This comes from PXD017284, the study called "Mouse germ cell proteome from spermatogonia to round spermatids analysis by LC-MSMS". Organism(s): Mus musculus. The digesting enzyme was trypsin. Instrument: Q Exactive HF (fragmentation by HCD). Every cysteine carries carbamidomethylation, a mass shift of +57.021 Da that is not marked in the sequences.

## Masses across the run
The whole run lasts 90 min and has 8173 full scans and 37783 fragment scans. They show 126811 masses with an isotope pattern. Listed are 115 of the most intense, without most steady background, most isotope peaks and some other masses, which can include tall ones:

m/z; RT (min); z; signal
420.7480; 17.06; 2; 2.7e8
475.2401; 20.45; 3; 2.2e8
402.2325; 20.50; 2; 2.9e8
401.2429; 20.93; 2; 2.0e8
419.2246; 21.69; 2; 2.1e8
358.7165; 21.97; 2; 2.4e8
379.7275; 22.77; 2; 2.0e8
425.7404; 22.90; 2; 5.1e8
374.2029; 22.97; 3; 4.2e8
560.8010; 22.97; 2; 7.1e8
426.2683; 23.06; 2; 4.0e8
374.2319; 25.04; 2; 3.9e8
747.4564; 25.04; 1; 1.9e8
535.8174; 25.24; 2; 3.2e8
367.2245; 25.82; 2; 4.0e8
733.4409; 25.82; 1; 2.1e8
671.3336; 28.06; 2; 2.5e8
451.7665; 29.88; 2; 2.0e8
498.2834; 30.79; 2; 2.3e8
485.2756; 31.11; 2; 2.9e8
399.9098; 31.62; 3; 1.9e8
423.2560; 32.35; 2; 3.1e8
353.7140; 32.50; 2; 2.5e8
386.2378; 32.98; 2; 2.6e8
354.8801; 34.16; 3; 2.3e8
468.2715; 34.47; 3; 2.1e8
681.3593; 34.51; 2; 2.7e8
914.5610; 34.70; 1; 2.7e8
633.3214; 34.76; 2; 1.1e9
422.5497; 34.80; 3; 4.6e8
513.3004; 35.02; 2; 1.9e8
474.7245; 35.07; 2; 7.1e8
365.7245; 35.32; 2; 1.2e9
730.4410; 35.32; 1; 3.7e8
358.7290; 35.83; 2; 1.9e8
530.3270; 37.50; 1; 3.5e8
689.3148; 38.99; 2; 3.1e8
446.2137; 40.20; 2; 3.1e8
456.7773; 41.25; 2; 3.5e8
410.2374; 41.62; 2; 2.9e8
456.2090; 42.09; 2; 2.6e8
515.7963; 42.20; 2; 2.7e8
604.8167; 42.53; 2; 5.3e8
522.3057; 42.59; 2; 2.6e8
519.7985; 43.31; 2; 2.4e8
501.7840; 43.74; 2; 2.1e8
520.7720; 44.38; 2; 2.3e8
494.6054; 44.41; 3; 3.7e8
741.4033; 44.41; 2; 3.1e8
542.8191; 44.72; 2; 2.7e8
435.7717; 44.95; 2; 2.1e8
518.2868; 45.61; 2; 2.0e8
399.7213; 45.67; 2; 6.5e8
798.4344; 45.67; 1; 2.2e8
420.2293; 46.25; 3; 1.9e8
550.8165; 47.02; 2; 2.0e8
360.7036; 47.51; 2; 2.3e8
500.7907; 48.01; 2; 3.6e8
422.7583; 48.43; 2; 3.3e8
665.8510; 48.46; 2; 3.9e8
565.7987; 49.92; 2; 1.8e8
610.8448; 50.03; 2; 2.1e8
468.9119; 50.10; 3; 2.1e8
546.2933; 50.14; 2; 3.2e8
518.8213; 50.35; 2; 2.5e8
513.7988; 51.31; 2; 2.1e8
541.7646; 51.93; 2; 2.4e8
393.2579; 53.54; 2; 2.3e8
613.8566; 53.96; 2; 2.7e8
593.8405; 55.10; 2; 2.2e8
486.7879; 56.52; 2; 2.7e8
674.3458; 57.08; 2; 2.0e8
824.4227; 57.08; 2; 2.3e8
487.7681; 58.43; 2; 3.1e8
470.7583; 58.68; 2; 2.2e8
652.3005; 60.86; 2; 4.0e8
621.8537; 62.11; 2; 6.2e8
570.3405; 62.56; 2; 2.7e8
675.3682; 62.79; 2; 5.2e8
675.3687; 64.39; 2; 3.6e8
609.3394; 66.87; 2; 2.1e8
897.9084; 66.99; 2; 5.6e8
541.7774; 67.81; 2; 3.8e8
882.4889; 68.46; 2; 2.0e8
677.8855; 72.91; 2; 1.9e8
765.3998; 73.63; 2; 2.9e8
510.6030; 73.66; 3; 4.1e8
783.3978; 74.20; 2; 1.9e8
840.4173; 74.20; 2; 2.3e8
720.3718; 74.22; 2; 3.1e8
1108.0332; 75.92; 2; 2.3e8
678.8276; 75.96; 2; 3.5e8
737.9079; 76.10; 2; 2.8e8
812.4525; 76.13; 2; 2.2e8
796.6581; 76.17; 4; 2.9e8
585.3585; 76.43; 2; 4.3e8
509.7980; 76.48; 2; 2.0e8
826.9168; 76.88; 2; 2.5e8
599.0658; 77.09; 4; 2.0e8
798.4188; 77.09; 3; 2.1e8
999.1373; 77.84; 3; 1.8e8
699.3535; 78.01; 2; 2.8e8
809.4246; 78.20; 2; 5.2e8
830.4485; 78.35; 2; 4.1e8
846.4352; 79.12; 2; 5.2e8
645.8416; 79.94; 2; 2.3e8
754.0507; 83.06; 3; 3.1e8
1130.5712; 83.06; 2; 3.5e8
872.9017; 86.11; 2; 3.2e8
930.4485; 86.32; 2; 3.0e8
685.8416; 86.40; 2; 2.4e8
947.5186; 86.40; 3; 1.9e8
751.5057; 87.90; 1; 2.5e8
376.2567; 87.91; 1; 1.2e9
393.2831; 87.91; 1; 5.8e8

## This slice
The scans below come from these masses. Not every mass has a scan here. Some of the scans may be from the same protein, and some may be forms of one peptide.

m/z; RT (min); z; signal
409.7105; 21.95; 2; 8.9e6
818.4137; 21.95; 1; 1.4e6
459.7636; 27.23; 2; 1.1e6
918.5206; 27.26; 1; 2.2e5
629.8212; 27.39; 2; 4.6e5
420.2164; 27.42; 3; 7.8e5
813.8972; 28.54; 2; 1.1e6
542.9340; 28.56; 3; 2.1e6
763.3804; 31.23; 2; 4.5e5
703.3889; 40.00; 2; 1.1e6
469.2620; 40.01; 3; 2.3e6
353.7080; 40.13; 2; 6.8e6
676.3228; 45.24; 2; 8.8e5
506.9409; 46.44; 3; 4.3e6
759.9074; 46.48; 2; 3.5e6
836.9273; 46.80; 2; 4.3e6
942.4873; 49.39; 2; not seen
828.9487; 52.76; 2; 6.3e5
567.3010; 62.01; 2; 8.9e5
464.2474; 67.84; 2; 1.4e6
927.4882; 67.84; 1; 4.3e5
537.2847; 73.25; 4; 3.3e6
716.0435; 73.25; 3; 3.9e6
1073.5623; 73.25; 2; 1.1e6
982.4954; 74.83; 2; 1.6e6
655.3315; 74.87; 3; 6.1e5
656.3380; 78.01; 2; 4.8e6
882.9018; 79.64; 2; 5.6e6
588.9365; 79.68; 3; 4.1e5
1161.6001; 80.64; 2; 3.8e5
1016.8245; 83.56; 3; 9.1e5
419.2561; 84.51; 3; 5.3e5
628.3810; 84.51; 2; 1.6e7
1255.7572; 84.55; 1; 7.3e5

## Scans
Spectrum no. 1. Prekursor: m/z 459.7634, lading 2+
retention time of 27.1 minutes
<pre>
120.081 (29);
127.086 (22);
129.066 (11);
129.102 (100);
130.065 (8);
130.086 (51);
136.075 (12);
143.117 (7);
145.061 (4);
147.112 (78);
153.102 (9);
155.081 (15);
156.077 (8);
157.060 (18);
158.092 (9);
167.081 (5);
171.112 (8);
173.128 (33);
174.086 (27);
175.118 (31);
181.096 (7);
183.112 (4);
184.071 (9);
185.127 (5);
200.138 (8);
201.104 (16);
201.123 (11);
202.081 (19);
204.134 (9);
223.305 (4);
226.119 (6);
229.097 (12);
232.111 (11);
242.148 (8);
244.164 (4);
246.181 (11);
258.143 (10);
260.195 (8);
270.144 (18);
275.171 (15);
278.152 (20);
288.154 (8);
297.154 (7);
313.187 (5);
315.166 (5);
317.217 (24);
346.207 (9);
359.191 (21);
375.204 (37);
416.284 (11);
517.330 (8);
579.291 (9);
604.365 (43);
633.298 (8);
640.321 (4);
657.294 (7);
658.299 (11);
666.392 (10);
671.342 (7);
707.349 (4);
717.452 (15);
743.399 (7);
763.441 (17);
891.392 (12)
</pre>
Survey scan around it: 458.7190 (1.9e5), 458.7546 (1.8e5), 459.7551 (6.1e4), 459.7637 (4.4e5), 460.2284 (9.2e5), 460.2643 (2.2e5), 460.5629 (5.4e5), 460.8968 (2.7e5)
Proposed peptides:
1. NSLSTVAVK (99%)
Explained peaks: 129.102 y1-H2O | 130.086 y1-NH3 | 147.112 y1 | 174.086 a2 | 184.071 b2-H2O | 202.081 b2 | 246.181 y2 | 270.144 SLS-H2O internal | 288.154 SLS internal | 297.154 b3-H2O | 315.166 b3 | 317.217 y3 | 359.191 STVA internal | 416.284 y4 | 517.330 y5 | 604.365 y6 | 717.452 y7

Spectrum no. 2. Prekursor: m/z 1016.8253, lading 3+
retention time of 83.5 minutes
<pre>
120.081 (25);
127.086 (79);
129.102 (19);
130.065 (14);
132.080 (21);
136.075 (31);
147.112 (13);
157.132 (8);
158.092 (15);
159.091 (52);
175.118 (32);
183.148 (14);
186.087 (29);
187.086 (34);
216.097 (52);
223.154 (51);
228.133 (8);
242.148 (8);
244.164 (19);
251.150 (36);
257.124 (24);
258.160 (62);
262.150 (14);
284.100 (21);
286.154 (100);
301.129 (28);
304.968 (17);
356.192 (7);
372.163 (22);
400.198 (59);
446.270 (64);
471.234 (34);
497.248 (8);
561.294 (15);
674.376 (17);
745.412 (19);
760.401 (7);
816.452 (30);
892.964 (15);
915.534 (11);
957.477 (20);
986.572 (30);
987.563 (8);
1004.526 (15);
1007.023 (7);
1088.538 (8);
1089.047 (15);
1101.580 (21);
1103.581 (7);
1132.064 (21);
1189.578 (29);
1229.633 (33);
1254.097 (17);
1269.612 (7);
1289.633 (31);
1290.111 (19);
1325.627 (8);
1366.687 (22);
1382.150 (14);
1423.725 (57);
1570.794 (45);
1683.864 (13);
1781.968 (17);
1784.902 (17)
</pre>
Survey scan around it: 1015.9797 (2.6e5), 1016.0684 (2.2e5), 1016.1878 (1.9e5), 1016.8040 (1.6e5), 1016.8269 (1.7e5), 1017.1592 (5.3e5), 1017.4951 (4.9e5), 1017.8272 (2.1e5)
Proposed peptides:
1. VWNAAEN[Deamidated]SYVETLFGHQDAVAALDALSR (99%)
Explained peaks: 120.081 imm. F | 136.075 imm. Y | 158.092 y1-NH3 | 159.091 imm. W | 175.118 y1 | 186.087 NA internal | 242.148 AVA internal | 257.124 NAA internal | 258.160 a2 | 262.150 y2 | 286.154 b2 | 301.129 WN internal | 372.163 WNA internal | 400.198 b3 | 446.270 y4 | 471.234 b4 | 561.294 y5 | 674.376 y6 | 745.412 y7 | 816.452 y8 | 892.964 y17^2 | 915.534 y9 | 957.477 y18^2 | 986.572 y10 | 1007.023 y19^2 | 1088.538 y20^2 | 1089.047 y20^2 M+1 | 1101.580 y11 | 1132.064 y21^2 | 1189.578 y22^2 | 1229.633 y12 | 1254.097 y23^2 | 1289.633 y24^2 | 1366.687 y13 | 1382.150 y26^2 | 1423.725 y14 | 1570.794 y15 | 1683.864 y16 | 1784.902 y17

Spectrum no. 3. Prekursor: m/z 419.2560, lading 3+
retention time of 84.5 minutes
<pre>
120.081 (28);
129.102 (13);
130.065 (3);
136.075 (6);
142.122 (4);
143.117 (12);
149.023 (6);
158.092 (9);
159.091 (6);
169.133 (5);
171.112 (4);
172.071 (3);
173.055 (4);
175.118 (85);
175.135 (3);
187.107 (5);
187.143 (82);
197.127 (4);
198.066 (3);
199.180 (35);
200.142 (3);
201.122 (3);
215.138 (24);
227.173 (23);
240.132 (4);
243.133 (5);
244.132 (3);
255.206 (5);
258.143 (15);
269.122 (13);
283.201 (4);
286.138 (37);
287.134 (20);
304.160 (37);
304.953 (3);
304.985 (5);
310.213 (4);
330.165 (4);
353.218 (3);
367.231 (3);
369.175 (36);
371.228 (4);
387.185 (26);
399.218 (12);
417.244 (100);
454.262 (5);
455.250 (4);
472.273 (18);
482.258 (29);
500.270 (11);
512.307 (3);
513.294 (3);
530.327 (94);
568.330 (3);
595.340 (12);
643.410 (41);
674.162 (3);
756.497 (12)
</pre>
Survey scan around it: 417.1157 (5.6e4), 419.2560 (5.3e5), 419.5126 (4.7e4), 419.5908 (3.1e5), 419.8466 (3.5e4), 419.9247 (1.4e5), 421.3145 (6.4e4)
Proposed peptides:
1. TIDGILLLIER (99%)
Explained peaks: 143.117 GI-CO internal | 158.092 y1-NH3 | 171.112 GI internal | 173.055 DG internal | 175.118 y1 | 187.143 a2 | 197.127 b2-H2O | 199.180 IL-CO internal | 215.138 b2 | 227.173 IL internal | 243.133 IE internal | 286.138 IDG internal | 287.134 y2-NH3 | 304.160 y2 | 330.165 b3 | 369.175 b4-H2O | 387.185 b4 | 417.244 y3 | 472.273 a5 | 482.258 b5-H2O | 500.270 b5 | 512.307 y9-H2O^2 | 530.327 y4 | 595.340 b6-H2O | 643.410 y5 | 756.497 y6

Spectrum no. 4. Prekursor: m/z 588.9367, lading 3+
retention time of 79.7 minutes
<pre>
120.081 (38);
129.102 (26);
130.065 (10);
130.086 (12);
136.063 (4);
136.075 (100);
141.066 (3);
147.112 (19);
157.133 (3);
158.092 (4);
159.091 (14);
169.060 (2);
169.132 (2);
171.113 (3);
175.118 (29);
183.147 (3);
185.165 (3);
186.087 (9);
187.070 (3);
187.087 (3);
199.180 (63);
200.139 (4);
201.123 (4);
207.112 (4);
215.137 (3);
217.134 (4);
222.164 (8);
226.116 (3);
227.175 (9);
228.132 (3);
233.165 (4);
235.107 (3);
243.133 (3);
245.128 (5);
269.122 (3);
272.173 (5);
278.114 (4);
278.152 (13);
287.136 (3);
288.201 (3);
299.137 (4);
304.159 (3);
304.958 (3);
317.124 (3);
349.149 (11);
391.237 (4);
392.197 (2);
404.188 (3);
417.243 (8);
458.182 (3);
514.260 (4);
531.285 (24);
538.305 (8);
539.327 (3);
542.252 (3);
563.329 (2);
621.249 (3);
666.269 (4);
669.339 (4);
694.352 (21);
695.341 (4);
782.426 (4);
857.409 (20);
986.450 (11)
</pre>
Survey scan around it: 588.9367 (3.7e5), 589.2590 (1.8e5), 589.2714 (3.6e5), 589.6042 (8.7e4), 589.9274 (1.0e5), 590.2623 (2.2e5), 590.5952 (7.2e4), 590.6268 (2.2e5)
Proposed peptides:
1. YANMWLEYYNLER (99%)
Explained peaks: 136.075 imm. Y | 158.092 y1-NH3 | 159.091 imm. W | 175.118 y1 | 186.087 AN internal | 200.139 NL-CO internal | 207.112 a2 | 215.137 LE-CO internal | 228.132 NL internal | 235.107 b2 | 243.133 LE internal | 278.114 YN internal | 287.136 y2-NH3 | 304.159 y2 | 317.124 ANM internal | 349.149 b3 | 417.243 y3 | 514.260 y4-NH3 | 531.285 y4 | 666.269 b5 | 694.352 y5 | 857.409 y6 | 986.450 y7

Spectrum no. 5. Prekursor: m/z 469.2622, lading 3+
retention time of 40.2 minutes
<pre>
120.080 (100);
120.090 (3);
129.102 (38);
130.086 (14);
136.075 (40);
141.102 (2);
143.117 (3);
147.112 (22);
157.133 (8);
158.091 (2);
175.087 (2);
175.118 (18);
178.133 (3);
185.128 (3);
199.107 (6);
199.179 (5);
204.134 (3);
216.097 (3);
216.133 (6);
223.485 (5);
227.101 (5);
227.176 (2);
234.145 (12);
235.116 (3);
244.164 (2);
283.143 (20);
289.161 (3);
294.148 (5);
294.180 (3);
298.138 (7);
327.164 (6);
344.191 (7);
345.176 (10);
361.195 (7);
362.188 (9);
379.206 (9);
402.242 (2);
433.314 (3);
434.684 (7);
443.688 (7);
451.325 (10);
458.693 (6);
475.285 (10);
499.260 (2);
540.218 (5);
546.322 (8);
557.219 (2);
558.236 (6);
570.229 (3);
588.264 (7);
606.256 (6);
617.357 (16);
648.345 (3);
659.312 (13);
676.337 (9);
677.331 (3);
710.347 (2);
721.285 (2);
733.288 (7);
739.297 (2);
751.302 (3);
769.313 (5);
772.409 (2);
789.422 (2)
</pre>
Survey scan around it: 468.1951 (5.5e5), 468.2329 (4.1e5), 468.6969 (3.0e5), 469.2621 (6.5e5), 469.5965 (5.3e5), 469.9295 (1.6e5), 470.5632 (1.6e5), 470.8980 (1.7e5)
Proposed peptides:
1. QLHPEAIAAIQSK (99%)
Explained peaks: 129.102 y1-H2O | 130.086 y1-NH3 | 147.112 y1 | 216.133 y2-H2O | 234.145 y2 | 294.148 b5-H2O^2 | 298.138 PEA internal | 344.191 y3-H2O | 345.176 y3-NH3 | 361.195 b3-H2O | 379.206 b3 | 475.285 y4 | 546.322 y5 | 617.357 y6 | 648.345 a6 | 659.312 b6-NH3 | 676.337 b6 | 789.422 b7

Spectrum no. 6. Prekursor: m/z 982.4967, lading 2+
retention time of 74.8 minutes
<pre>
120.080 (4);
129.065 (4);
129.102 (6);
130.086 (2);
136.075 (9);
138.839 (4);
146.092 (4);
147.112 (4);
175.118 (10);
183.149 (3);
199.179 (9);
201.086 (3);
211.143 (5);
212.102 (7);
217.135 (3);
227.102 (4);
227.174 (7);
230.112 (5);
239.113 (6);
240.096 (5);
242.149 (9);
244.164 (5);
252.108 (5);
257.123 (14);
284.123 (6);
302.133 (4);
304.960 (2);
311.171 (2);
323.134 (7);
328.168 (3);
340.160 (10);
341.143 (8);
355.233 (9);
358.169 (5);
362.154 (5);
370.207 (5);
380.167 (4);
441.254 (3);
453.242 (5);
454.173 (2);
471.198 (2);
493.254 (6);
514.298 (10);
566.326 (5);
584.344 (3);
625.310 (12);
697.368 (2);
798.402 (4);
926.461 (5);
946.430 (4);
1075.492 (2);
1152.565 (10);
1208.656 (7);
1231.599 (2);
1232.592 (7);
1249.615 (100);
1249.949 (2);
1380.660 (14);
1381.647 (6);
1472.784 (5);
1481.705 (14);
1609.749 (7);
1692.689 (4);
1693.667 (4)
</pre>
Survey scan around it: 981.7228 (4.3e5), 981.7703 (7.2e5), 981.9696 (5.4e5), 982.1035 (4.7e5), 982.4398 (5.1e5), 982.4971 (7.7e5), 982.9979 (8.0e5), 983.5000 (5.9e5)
Proposed peptides:
1. ILQQTMPPEQSFFLER (99%)
Explained peaks: 120.080 imm. F | 175.118 y1 | 199.179 a2 | 212.102 QT-H2O internal | 227.102 PE internal | 227.174 b2 | 230.112 QT internal | 242.149 LQ internal | 257.123 QQ internal | 340.160 QQT-H2O internal | 355.233 b3 | 358.169 QQT internal | 370.207 LQQ internal | 566.326 b5-H2O | 584.344 b5 | 625.310 y10^2 | 697.368 b6-H2O | 798.402 y6 | 926.461 y7 | 1152.565 y9 | 1231.599 y10-H2O | 1232.592 y10-NH3 | 1249.615 y10 | 1380.660 y11 | 1481.705 y12 | 1609.749 y13

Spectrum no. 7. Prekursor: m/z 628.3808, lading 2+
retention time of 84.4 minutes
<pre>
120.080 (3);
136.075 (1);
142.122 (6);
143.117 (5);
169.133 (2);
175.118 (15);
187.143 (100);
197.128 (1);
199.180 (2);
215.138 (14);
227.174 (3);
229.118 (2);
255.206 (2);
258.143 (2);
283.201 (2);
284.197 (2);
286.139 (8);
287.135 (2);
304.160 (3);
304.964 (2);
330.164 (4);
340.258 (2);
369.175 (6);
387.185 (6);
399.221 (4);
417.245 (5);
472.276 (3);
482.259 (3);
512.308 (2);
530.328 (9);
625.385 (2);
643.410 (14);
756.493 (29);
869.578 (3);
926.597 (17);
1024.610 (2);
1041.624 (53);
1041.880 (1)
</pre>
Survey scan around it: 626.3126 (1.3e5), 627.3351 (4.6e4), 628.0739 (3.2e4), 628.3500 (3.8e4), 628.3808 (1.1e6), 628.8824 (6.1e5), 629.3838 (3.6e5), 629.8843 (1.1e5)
The same neutral mass as scan 3, at another charge and at about the same time. Shared peaks include scan 3's b3, b4, y1, y2, y3, y4, y5 and y6.
Proposed peptides:
1. TIDGILLLIER (99%)
Explained peaks: 175.118 y1 | 187.143 a2 | 197.128 b2-H2O | 199.180 IL-CO internal | 215.138 b2 | 227.174 IL internal | 229.118 ID internal | 284.197 GIL internal | 286.139 IDG internal | 287.135 y2-NH3 | 304.160 y2 | 330.164 b3 | 340.258 ILL internal | 369.175 b4-H2O | 387.185 b4 | 399.221 IDGI internal | 417.245 y3 | 482.259 b5-H2O | 512.308 y9-H2O^2 | 530.328 y4 | 643.410 y5 | 756.493 y6 | 869.578 y7 | 926.597 y8 | 1041.624 y9

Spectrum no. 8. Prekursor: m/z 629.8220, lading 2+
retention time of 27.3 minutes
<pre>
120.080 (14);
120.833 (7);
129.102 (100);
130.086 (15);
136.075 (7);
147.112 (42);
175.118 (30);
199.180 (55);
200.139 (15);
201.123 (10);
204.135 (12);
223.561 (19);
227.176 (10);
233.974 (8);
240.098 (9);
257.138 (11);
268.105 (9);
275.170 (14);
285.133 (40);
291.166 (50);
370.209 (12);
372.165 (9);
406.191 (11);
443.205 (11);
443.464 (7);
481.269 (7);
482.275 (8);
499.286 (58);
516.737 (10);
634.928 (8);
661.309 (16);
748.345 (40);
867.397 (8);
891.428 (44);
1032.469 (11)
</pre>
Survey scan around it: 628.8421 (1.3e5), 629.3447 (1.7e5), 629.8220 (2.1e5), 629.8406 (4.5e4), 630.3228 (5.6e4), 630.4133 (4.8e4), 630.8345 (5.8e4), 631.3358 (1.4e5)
Proposed peptides:
1. IIFHSGPTN[Deamidated]SGK (98%)
Explained peaks: 120.080 imm. F | 129.102 y1-H2O | 130.086 y1-NH3 | 147.112 y1 | 199.180 a2 | 204.135 y2 | 227.176 b2 | 257.138 FH-CO internal | 285.133 FH internal | 291.166 y3 | 372.165 FHS internal | 406.191 y4 | 443.205 y9^2 | 516.737 y10^2 | 661.309 y7 | 748.345 y8 | 867.397 y9-H2O | 1032.469 y10

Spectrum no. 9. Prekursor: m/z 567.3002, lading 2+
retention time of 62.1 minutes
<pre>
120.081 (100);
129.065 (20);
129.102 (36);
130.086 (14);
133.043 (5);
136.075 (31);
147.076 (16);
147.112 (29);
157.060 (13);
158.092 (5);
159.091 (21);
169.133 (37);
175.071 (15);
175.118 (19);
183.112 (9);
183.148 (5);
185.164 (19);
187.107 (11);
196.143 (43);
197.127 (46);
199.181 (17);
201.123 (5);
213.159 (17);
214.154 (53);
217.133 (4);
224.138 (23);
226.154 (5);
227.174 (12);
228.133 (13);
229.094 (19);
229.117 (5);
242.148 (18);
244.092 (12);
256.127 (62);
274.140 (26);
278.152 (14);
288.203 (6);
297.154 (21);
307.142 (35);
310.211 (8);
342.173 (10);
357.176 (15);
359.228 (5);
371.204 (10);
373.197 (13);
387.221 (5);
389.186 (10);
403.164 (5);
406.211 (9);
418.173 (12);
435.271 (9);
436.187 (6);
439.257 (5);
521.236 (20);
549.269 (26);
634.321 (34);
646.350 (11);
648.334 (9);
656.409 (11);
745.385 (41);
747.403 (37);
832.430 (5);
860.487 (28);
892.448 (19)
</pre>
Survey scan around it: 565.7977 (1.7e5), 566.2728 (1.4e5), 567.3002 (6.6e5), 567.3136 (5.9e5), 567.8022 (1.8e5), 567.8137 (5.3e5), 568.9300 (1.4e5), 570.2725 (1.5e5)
Proposed peptides:
1. QIFPVLECK (99%)
Explained peaks: 120.081 imm. F | 129.102 y1-H2O | 130.086 y1-NH3 | 133.043 imm. C(cam) | 147.112 y1 | 214.154 a2 | 224.138 b2-H2O | 242.148 b2 | 307.142 y2 | 310.211 PVL internal | 371.204 b3-H2O | 373.197 y6^2 | 403.164 LEC internal | 418.173 y3-H2O | 436.187 y3 | 549.269 y4 | 648.334 y5 | 745.385 y6 | 892.448 y7
Probable second peptide in the scan: SSVLLLDQMK [z=2] - 175.071 b2 | 274.140 b3 | 278.152 y2 | 387.221 b4 | 406.211 y3 | 521.236 y4 | 634.321 y5 | 747.403 y6 | 860.487 y7

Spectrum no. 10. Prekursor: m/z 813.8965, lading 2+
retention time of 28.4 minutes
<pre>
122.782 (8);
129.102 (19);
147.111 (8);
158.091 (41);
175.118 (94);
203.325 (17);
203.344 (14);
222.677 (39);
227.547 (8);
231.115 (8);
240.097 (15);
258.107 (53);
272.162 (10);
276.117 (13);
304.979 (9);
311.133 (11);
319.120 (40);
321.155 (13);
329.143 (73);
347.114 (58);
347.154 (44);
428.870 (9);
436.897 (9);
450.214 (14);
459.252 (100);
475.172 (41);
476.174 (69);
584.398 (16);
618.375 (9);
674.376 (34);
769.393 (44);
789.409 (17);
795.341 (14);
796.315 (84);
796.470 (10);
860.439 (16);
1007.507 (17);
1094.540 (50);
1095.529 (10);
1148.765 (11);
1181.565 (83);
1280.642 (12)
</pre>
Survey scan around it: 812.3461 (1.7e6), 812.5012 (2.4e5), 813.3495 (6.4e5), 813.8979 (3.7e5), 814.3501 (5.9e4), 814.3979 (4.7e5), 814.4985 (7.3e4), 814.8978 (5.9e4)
Proposed peptides:
1. SSTAVSSFAN[Deamidated]SKPGSAK (98%)
Explained peaks: 129.102 y1-H2O | 147.111 y1 | 258.107 b3-H2O | 276.117 b3 | 329.143 b4-H2O | 347.154 b4 | 459.252 y5 | 674.376 y7 | 789.409 y8 | 860.439 y9 | 1007.507 y10 | 1094.540 y11 | 1181.565 y12 | 1280.642 y13

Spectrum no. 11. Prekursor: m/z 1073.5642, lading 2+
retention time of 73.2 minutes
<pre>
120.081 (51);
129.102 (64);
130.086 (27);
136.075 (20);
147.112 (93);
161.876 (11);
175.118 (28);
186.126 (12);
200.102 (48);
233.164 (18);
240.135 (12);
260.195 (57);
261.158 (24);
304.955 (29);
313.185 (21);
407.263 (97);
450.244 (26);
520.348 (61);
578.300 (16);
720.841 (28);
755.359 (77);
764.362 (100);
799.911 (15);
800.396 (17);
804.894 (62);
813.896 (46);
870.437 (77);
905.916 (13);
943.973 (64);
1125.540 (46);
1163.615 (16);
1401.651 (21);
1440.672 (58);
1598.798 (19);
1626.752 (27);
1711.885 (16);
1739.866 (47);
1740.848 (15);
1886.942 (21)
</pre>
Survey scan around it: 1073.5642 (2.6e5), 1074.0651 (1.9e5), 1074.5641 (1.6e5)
Proposed peptides:
1. AQIHQFREDSLDSVLFLK (99%)
Explained peaks: 120.081 imm. F | 129.102 y1-H2O | 130.086 y1-NH3 | 147.112 y1 | 200.102 b2 | 233.164 LF-CO internal | 260.195 y2 | 261.158 LF internal | 313.185 b3 | 407.263 y3 | 450.244 b4 | 520.348 y4 | 578.300 b5 | 720.841 b12^2 | 755.359 b13-H2O^2 | 764.362 b13^2 | 804.894 b14-H2O^2 | 813.896 b14^2 | 870.437 b15^2 | 943.973 b16^2 | 1125.540 b9 | 1440.672 b12 | 1739.866 b15 | 1886.942 b16

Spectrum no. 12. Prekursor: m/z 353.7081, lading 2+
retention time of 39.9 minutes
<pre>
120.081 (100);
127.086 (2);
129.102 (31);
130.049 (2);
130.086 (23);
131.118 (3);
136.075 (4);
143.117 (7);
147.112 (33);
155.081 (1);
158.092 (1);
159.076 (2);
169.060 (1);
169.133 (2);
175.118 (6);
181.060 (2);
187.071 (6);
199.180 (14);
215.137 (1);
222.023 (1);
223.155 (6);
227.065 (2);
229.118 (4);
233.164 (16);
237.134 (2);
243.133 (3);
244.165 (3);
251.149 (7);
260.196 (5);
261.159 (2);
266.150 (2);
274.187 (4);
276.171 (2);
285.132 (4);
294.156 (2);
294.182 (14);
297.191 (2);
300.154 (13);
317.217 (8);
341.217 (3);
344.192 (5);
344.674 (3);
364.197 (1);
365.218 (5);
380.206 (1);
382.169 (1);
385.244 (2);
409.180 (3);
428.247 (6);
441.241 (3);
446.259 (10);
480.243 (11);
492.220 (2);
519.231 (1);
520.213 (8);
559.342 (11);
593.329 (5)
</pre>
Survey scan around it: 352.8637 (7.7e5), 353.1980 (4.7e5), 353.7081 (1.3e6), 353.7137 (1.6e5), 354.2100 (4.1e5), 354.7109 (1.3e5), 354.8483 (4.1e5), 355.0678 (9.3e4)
Proposed peptides: not identified

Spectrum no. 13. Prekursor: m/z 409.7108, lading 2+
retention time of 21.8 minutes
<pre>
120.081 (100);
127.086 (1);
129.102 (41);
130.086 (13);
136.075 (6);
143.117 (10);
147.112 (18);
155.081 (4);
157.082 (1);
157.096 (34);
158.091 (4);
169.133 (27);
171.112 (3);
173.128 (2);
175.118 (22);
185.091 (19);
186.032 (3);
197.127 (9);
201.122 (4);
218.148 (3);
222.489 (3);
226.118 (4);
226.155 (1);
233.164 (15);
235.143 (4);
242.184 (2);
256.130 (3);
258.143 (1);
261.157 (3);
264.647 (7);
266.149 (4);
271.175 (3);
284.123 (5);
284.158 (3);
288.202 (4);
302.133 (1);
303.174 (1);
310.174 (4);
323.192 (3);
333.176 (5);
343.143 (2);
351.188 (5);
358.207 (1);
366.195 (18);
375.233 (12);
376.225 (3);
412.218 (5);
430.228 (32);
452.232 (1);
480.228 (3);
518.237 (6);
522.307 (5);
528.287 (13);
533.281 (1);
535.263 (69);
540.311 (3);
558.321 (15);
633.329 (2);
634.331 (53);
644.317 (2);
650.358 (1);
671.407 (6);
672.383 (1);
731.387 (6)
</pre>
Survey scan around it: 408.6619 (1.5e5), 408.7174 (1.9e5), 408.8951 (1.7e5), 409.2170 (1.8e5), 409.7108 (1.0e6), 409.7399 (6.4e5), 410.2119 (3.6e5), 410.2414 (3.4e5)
Proposed peptides:
1. SPVCSLR (99%)
Explained peaks: 157.096 a2 | 158.091 y1-NH3 | 175.118 y1 | 185.091 b2 | 266.149 b3-H2O | 271.175 y2-NH3 | 284.158 b3 | 288.202 y2 | 358.207 y3-NH3 | 366.195 y6^2 | 375.233 y3 | 518.237 y4-NH3 | 535.263 y4 | 634.331 y5 | 731.387 y6

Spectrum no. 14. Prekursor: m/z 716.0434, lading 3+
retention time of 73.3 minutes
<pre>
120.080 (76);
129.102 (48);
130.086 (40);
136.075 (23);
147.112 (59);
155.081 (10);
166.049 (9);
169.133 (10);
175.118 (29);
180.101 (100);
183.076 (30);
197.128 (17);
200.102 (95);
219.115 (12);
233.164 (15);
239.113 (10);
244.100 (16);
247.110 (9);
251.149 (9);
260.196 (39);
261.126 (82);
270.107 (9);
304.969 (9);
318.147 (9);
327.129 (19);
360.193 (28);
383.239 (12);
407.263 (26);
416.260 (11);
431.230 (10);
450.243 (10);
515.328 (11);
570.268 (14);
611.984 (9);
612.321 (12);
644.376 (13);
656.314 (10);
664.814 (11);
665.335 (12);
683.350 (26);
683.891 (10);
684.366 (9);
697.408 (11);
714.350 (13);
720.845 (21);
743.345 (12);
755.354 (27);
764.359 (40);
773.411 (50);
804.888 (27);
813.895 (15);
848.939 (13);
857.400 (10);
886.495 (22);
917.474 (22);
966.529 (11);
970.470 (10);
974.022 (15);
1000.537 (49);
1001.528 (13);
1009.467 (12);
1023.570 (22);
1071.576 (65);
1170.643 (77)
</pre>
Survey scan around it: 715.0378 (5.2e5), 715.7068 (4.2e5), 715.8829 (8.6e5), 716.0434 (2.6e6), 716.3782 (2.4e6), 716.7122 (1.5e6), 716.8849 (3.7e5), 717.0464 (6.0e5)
Same neutral mass as scan 11, at another charge and at about the same time. The peaks in common include that scan's b2, b4, b12^2, b13^2, b14^2, y1, y2 and y3.
Proposed peptides:
1. AQIHQFREDSLDSVLFLK (99%)
Explained peaks: 120.080 imm. F | 129.102 y1-H2O | 130.086 y1-NH3 | 147.112 y1 | 183.076 b2-NH3 | 200.102 b2 | 260.196 y2 | 407.263 y3 | 450.243 b4 | 611.984 y15^3 | 612.321 y15^3 M+1 | 720.845 b12^2 | 755.354 b13-H2O^2 | 764.359 b13^2 | 804.888 b14-H2O^2 | 813.895 b14^2 | 848.939 y14^2 | 917.474 y15^2 | 974.022 y16^2

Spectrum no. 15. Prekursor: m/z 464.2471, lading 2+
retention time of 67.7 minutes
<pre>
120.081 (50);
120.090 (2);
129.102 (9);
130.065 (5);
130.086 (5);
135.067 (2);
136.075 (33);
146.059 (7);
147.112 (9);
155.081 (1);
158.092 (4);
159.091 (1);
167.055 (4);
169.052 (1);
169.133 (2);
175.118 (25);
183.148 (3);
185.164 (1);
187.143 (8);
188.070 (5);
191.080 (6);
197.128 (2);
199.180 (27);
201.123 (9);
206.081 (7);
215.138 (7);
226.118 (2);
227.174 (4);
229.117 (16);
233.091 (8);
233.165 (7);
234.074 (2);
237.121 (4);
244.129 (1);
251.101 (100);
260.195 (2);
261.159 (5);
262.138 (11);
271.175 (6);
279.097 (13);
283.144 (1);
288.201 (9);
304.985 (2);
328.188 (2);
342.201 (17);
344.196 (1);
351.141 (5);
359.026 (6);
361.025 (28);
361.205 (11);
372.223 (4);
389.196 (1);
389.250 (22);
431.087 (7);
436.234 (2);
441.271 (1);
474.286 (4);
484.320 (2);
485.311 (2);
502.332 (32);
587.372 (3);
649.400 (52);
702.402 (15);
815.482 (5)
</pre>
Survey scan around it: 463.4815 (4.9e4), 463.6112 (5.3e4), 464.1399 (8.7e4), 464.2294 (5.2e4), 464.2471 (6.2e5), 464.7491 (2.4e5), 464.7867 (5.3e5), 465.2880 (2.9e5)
Proposed peptides:
1. DYFLTLR (99%)
Explained peaks: 120.081 imm. F | 136.075 imm. Y | 158.092 y1-NH3 | 175.118 y1 | 187.143 LT-CO internal | 197.128 LT-H2O internal | 215.138 LT internal | 233.165 FL-CO internal | 251.101 a2 | 261.159 FL internal | 271.175 y2-NH3 | 279.097 b2 | 288.201 y2 | 372.223 y3-NH3 | 389.250 y3 | 484.320 y4-H2O | 485.311 y4-NH3 | 502.332 y4 | 649.400 y5
Probable second peptide in the scan: LLDLLVDK [z=2] - 147.112 y1 | 227.174 b2 | 262.138 y2 | 342.201 b3 | 361.205 y3 | 474.286 y4 | 587.372 y5 | 702.402 y6 | 815.482 y7

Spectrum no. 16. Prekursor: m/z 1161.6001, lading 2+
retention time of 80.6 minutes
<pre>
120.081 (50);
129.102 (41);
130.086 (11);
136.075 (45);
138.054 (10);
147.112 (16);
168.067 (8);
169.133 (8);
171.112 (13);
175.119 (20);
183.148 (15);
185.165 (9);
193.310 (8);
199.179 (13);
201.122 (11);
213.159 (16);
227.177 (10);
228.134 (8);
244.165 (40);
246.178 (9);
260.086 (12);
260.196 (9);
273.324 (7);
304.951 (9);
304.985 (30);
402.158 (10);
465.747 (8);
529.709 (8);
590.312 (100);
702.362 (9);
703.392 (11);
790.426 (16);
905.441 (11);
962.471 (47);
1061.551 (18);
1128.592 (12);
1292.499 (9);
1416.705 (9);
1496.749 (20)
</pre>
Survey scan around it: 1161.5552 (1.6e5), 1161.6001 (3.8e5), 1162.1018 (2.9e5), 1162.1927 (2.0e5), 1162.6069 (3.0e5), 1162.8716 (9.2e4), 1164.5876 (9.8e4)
Proposed peptides:
1. VLTSVDQYLELVGN[Deamidated]SLPGTTSK (90%)
Explained peaks: 129.102 y1-H2O | 130.086 y1-NH3 | 136.075 imm. Y | 147.112 y1 | 185.165 a2 | 201.122 SL internal | 213.159 b2 | 260.086 GN[Deamidated]S internal | 590.312 y6 | 703.392 y7 | 790.426 y8 | 962.471 y10 | 1061.551 y11

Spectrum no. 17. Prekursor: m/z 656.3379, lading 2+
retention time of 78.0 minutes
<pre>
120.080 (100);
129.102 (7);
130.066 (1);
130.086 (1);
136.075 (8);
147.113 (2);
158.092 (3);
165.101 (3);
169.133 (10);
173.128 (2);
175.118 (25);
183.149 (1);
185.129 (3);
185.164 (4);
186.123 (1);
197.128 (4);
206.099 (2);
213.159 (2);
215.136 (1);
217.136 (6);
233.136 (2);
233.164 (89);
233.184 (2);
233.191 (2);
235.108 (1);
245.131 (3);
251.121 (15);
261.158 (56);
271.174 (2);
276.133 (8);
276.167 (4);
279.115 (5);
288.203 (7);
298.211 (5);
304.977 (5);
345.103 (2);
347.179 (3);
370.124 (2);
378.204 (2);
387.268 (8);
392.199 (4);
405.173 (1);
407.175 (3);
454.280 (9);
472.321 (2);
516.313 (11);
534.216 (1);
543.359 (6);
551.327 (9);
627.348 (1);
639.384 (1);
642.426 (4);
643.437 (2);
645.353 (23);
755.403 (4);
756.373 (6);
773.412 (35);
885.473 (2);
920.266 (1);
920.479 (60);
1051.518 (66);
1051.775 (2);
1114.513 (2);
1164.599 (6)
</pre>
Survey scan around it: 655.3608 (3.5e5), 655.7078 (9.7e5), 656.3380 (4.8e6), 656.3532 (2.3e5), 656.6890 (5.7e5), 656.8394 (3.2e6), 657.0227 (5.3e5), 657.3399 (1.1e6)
Proposed peptides:
1. FLMFQEEVLR (99%)
Explained peaks: 120.080 imm. F | 158.092 y1-NH3 | 175.118 y1 | 185.164 VL-CO internal | 213.159 VL internal | 217.136 LM-CO internal | 233.164 a2 | 245.131 LM internal | 251.121 MF-CO internal | 261.158 b2 | 271.174 y2-NH3 | 276.133 FQ internal | 279.115 MF internal | 288.203 y2 | 378.204 y6-H2O^2 | 387.268 y3 | 392.199 b3 | 405.173 FQE internal | 407.175 MFQ internal | 516.313 y4 | 534.216 FQEE internal | 627.348 y5-H2O | 645.353 y5 | 755.403 y6-H2O | 773.412 y6 | 920.479 y7 | 1051.518 y8 | 1164.599 y9

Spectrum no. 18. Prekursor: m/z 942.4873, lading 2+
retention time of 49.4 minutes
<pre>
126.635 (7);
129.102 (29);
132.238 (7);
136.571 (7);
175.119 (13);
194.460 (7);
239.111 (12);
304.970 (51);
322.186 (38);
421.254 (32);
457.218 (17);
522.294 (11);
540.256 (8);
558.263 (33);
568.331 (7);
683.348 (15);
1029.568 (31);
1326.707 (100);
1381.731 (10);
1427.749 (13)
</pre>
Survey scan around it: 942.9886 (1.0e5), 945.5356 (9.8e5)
Proposed peptides:
1. ATFHTPEAPPNLAPAPPR (60%)
Explained peaks: 175.119 y1 | 239.111 HT internal | 457.218 b4 | 540.256 b5-H2O | 558.263 b5 | 1029.568 y10 | 1326.707 y13 | 1427.749 y14

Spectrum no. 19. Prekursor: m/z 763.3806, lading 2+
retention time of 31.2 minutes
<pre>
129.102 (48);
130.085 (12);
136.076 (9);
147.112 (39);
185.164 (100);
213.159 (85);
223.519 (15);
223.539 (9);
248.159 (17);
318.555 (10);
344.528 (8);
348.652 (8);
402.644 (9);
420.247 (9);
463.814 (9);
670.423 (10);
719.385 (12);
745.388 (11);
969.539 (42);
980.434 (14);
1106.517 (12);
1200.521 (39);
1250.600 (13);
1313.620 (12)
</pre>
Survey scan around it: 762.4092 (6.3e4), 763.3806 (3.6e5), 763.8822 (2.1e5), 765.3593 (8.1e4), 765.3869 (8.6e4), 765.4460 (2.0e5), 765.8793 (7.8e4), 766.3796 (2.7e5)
Proposed peptides:
1. IVIGYQSHADTATK plus a sodium ion in place of a proton (+21.982 Da), site not determined (40%)
Explained peaks: 129.102 y1-H2O | 130.085 y1-NH3 | 136.076 imm. Y | 147.112 y1 | 185.164 a2 | 213.159 b2 | 248.159 y2 | 420.247 y4 | 980.434 y9 | 1106.517 b10 | 1200.521 y11

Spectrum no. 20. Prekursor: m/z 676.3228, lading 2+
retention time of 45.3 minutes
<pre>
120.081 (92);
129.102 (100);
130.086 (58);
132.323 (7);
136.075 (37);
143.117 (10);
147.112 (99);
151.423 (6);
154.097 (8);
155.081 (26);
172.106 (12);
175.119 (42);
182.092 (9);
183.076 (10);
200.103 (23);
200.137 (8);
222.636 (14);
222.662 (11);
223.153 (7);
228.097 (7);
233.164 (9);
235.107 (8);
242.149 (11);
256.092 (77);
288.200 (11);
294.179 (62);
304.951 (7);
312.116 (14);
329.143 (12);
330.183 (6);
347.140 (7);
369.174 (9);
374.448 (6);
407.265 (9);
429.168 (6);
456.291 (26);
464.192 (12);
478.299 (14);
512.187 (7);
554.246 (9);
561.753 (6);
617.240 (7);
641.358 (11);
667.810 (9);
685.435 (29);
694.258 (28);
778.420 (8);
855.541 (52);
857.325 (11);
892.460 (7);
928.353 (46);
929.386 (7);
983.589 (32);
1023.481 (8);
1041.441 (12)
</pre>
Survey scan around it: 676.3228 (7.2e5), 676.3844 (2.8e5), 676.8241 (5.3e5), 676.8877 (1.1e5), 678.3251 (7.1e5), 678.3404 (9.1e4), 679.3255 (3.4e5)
Proposed peptides:
1. QAEMNHYALFK (99%)
Explained peaks: 120.081 imm. F | 129.102 y1-H2O | 130.086 y1-NH3 | 136.075 imm. Y | 147.112 y1 | 172.106 a2 | 182.092 b2-H2O | 183.076 b2-NH3 | 200.103 b2 | 235.107 YA internal | 294.179 y2 | 312.116 b3-NH3 | 329.143 b3 | 347.140 b6-H2O^2 | 407.265 y3 | 429.168 b7-NH3^2 | 464.192 b8-H2O^2 | 478.299 y4 | 512.187 EMNH internal | 641.358 y5 | 667.810 prec-NH3^2 | 694.258 b6-NH3 | 778.420 y6 | 857.325 b7-NH3 | 892.460 y7 | 928.353 b8-NH3 | 1041.441 b9-NH3

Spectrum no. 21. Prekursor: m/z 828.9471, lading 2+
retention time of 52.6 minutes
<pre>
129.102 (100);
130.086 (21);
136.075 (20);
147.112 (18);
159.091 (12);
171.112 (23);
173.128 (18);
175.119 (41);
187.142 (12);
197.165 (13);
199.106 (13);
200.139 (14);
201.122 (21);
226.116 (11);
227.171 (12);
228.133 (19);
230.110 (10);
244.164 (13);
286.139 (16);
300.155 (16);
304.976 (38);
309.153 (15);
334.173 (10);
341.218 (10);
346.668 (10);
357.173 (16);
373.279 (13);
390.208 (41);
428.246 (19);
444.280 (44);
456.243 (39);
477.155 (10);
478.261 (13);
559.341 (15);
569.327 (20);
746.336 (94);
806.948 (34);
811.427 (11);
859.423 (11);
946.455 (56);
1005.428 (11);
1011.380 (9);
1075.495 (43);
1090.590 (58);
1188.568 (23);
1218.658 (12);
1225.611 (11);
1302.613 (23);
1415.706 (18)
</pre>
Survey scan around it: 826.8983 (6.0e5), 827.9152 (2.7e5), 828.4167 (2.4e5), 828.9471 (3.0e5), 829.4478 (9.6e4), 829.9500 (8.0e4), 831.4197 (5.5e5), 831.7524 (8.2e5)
Proposed peptides:
1. KLLNLESLPSGDQSR (99%)
Explained peaks: 175.119 y1 | 341.218 LLN internal | 357.173 NLE internal | 390.208 y3 | 746.336 y7 | 859.423 y8 | 946.455 y9 | 1075.495 y10 | 1188.568 y11 | 1302.613 y12 | 1415.706 y13

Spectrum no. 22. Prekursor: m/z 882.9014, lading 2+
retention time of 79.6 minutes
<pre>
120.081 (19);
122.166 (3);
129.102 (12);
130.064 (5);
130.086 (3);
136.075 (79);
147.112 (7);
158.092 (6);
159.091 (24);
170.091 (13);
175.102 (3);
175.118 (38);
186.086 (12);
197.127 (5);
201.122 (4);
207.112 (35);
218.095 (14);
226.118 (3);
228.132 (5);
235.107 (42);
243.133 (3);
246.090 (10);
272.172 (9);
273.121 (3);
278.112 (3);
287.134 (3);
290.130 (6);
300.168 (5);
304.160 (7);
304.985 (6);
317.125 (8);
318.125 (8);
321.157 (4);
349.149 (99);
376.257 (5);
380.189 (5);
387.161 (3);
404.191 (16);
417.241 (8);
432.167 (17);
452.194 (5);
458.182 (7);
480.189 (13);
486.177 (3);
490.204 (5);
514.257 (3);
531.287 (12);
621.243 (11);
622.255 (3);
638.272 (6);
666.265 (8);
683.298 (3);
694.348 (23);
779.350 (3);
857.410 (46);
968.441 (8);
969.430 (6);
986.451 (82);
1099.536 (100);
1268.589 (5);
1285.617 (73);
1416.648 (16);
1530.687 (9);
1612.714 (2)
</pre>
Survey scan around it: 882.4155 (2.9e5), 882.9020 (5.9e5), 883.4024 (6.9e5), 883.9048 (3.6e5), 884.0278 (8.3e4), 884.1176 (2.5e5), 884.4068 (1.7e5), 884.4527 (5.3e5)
The same neutral mass as scan 4, in a different charge state and at about the same time. Shared peaks include scan 4's b5, y1, y2, y3, y4, y5, y6 and y7.
Proposed peptides:
1. YANMWLEYYNLER (99%)
Explained peaks: 136.075 imm. Y | 158.092 y1-NH3 | 159.091 imm. W | 175.118 y1 | 186.086 AN internal | 207.112 a2 | 218.095 NM-CO internal | 228.132 NL internal | 235.107 b2 | 243.133 LE internal | 246.090 NM internal | 272.172 WL-CO internal | 278.112 YN internal | 287.134 y2-NH3 | 290.130 MW-CO internal | 300.168 WL internal | 304.160 y2 | 317.125 ANM internal | 318.125 MW internal | 321.157 a3 | 349.149 b3 | 417.241 y3 | 432.167 NMW internal | 452.194 a4 | 480.189 b4 | 514.257 y4-NH3 | 531.287 y4 | 638.272 a5 | 666.265 b5 | 694.348 y5 | 779.350 b6 | 857.410 y6 | 968.441 y7-H2O | 969.430 y7-NH3 | 986.451 y7 | 1099.536 y8 | 1268.589 y9-NH3 | 1285.617 y9 | 1416.648 y10 | 1530.687 y11

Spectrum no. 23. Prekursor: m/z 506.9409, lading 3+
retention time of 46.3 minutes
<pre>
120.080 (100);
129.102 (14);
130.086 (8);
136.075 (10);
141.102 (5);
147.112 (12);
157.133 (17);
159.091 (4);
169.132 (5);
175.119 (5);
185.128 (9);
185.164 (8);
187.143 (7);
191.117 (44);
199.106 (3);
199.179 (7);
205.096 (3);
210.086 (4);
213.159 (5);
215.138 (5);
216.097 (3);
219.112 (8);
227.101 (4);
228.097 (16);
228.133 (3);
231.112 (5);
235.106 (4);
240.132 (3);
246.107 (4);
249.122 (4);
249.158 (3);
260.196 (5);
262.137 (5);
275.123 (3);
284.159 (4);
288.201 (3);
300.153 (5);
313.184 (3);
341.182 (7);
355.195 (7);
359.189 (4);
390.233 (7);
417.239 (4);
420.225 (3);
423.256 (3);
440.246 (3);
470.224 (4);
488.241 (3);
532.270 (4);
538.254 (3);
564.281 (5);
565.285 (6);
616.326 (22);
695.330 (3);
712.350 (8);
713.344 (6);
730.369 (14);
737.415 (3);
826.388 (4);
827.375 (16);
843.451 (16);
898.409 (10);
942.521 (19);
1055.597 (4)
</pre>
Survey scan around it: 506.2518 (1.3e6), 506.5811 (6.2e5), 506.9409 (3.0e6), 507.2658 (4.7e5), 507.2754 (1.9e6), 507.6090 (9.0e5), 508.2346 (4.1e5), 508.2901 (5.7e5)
Proposed peptides:
1. AFGSTIVINPEKDK (99%)
Explained peaks: 120.080 imm. F | 129.102 y1-H2O | 130.086 y1-NH3 | 147.112 y1 | 185.164 IV-CO internal | 187.143 TI-CO internal | 191.117 a2 | 199.106 PE-CO internal | 205.096 FG internal | 213.159 IV internal | 215.138 TI internal | 219.112 b2 | 227.101 PE internal | 228.097 GST-H2O internal | 228.133 IN internal | 246.107 GST internal | 262.137 y2 | 300.153 y5-NH3^2 | 355.195 PEK internal | 359.189 GSTI internal | 390.233 y3 | 470.224 PEKD internal | 616.326 y5 | 713.344 y6-NH3 | 730.369 y6 | 843.451 y7 | 942.521 y8 | 1055.597 y9

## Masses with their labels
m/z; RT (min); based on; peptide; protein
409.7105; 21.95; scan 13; SPVCSLR; Exosc5
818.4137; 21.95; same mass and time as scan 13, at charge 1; SPVCSLR; Exosc5
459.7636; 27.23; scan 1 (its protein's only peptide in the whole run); NSLSTVAVK; Tdrd5 (rests on one peptide)
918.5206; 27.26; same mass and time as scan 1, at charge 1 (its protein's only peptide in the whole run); NSLSTVAVK; Tdrd5 (rests on one peptide)
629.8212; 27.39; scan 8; IIFHSGPTN[Deamidated]SGK; Supv3l1
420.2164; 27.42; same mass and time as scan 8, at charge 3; IIFHSGPTN[Deamidated]SGK; Supv3l1
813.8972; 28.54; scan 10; SSTAVSSFAN[Deamidated]SKPGSAK; Cul4b
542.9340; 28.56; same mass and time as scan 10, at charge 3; SSTAVSSFAN[Deamidated]SKPGSAK; Cul4b
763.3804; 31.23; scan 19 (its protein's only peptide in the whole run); IVIGYQSHADTATK, carrying a sodium ion in place of a proton (+21.982 Da) at an undetermined site (only a guess); Eif4e, if the peptide is right (rests on one peptide)
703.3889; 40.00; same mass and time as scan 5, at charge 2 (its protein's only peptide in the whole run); QLHPEAIAAIQSK; Mcrs1 (rests on one peptide)
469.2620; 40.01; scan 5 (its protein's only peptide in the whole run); QLHPEAIAAIQSK; Mcrs1 (rests on one peptide)
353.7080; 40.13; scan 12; unassigned; -
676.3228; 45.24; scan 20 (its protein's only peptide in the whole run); QAEMNHYALFK; Protein Njmu-R1 (Q9CYI0) (rests on one peptide)
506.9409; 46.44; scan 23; AFGSTIVINPEKDK; Cul4b
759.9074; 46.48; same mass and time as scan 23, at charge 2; AFGSTIVINPEKDK; Cul4b
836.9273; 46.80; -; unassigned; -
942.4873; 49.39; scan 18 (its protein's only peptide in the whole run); ATFHTPEAPPNLAPAPPR (uncertain); Gpsm3, if the peptide is right (rests on one peptide)
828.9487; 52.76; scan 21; KLLNLESLPSGDQSR; Supv3l1
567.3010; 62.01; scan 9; QIFPVLECK; Supv3l1
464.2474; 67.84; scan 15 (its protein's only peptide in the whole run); DYFLTLR; Tmem39b (rests on one peptide)
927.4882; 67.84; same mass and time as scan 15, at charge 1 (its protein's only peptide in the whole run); DYFLTLR; Tmem39b (rests on one peptide)
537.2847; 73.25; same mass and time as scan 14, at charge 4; AQIHQFREDSLDSVLFLK; Cul4b
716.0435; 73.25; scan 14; AQIHQFREDSLDSVLFLK; Cul4b
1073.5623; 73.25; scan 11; AQIHQFREDSLDSVLFLK; Cul4b
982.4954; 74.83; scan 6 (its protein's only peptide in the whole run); ILQQTMPPEQSFFLER; Mgme1 (rests on one peptide)
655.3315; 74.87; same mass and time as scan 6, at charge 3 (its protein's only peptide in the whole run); ILQQTMPPEQSFFLER; Mgme1 (rests on one peptide)
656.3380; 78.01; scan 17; FLMFQEEVLR; Ascc1
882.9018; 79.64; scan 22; YANMWLEYYNLER; Sart3
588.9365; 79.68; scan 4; YANMWLEYYNLER; Sart3
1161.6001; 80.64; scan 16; VLTSVDQYLELVGN[Deamidated]SLPGTTSK; Niban2
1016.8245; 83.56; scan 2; VWNAAEN[Deamidated]SYVETLFGHQDAVAALDALSR; Rrp9
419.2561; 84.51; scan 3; TIDGILLLIER; Cul4b
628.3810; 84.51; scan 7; TIDGILLLIER; Cul4b
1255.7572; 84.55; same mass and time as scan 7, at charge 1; TIDGILLLIER; Cul4b

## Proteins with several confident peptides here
- Scans 3, 7, 10, 11, 14 and 23: 4 peptides of Cullin-4B (Cul4b, A2A432). These scans cover residues 236-252, 327-344, 403-413 and 557-570 of its 970 residues.
- Scans 8, 9 and 21: 3 peptides of ATP-dependent RNA helicase SUPV3L1, mitochondrial (Supv3l1, Q80YD1). These scans cover residues 168-176, 202-213 and 684-698 of its 779 residues.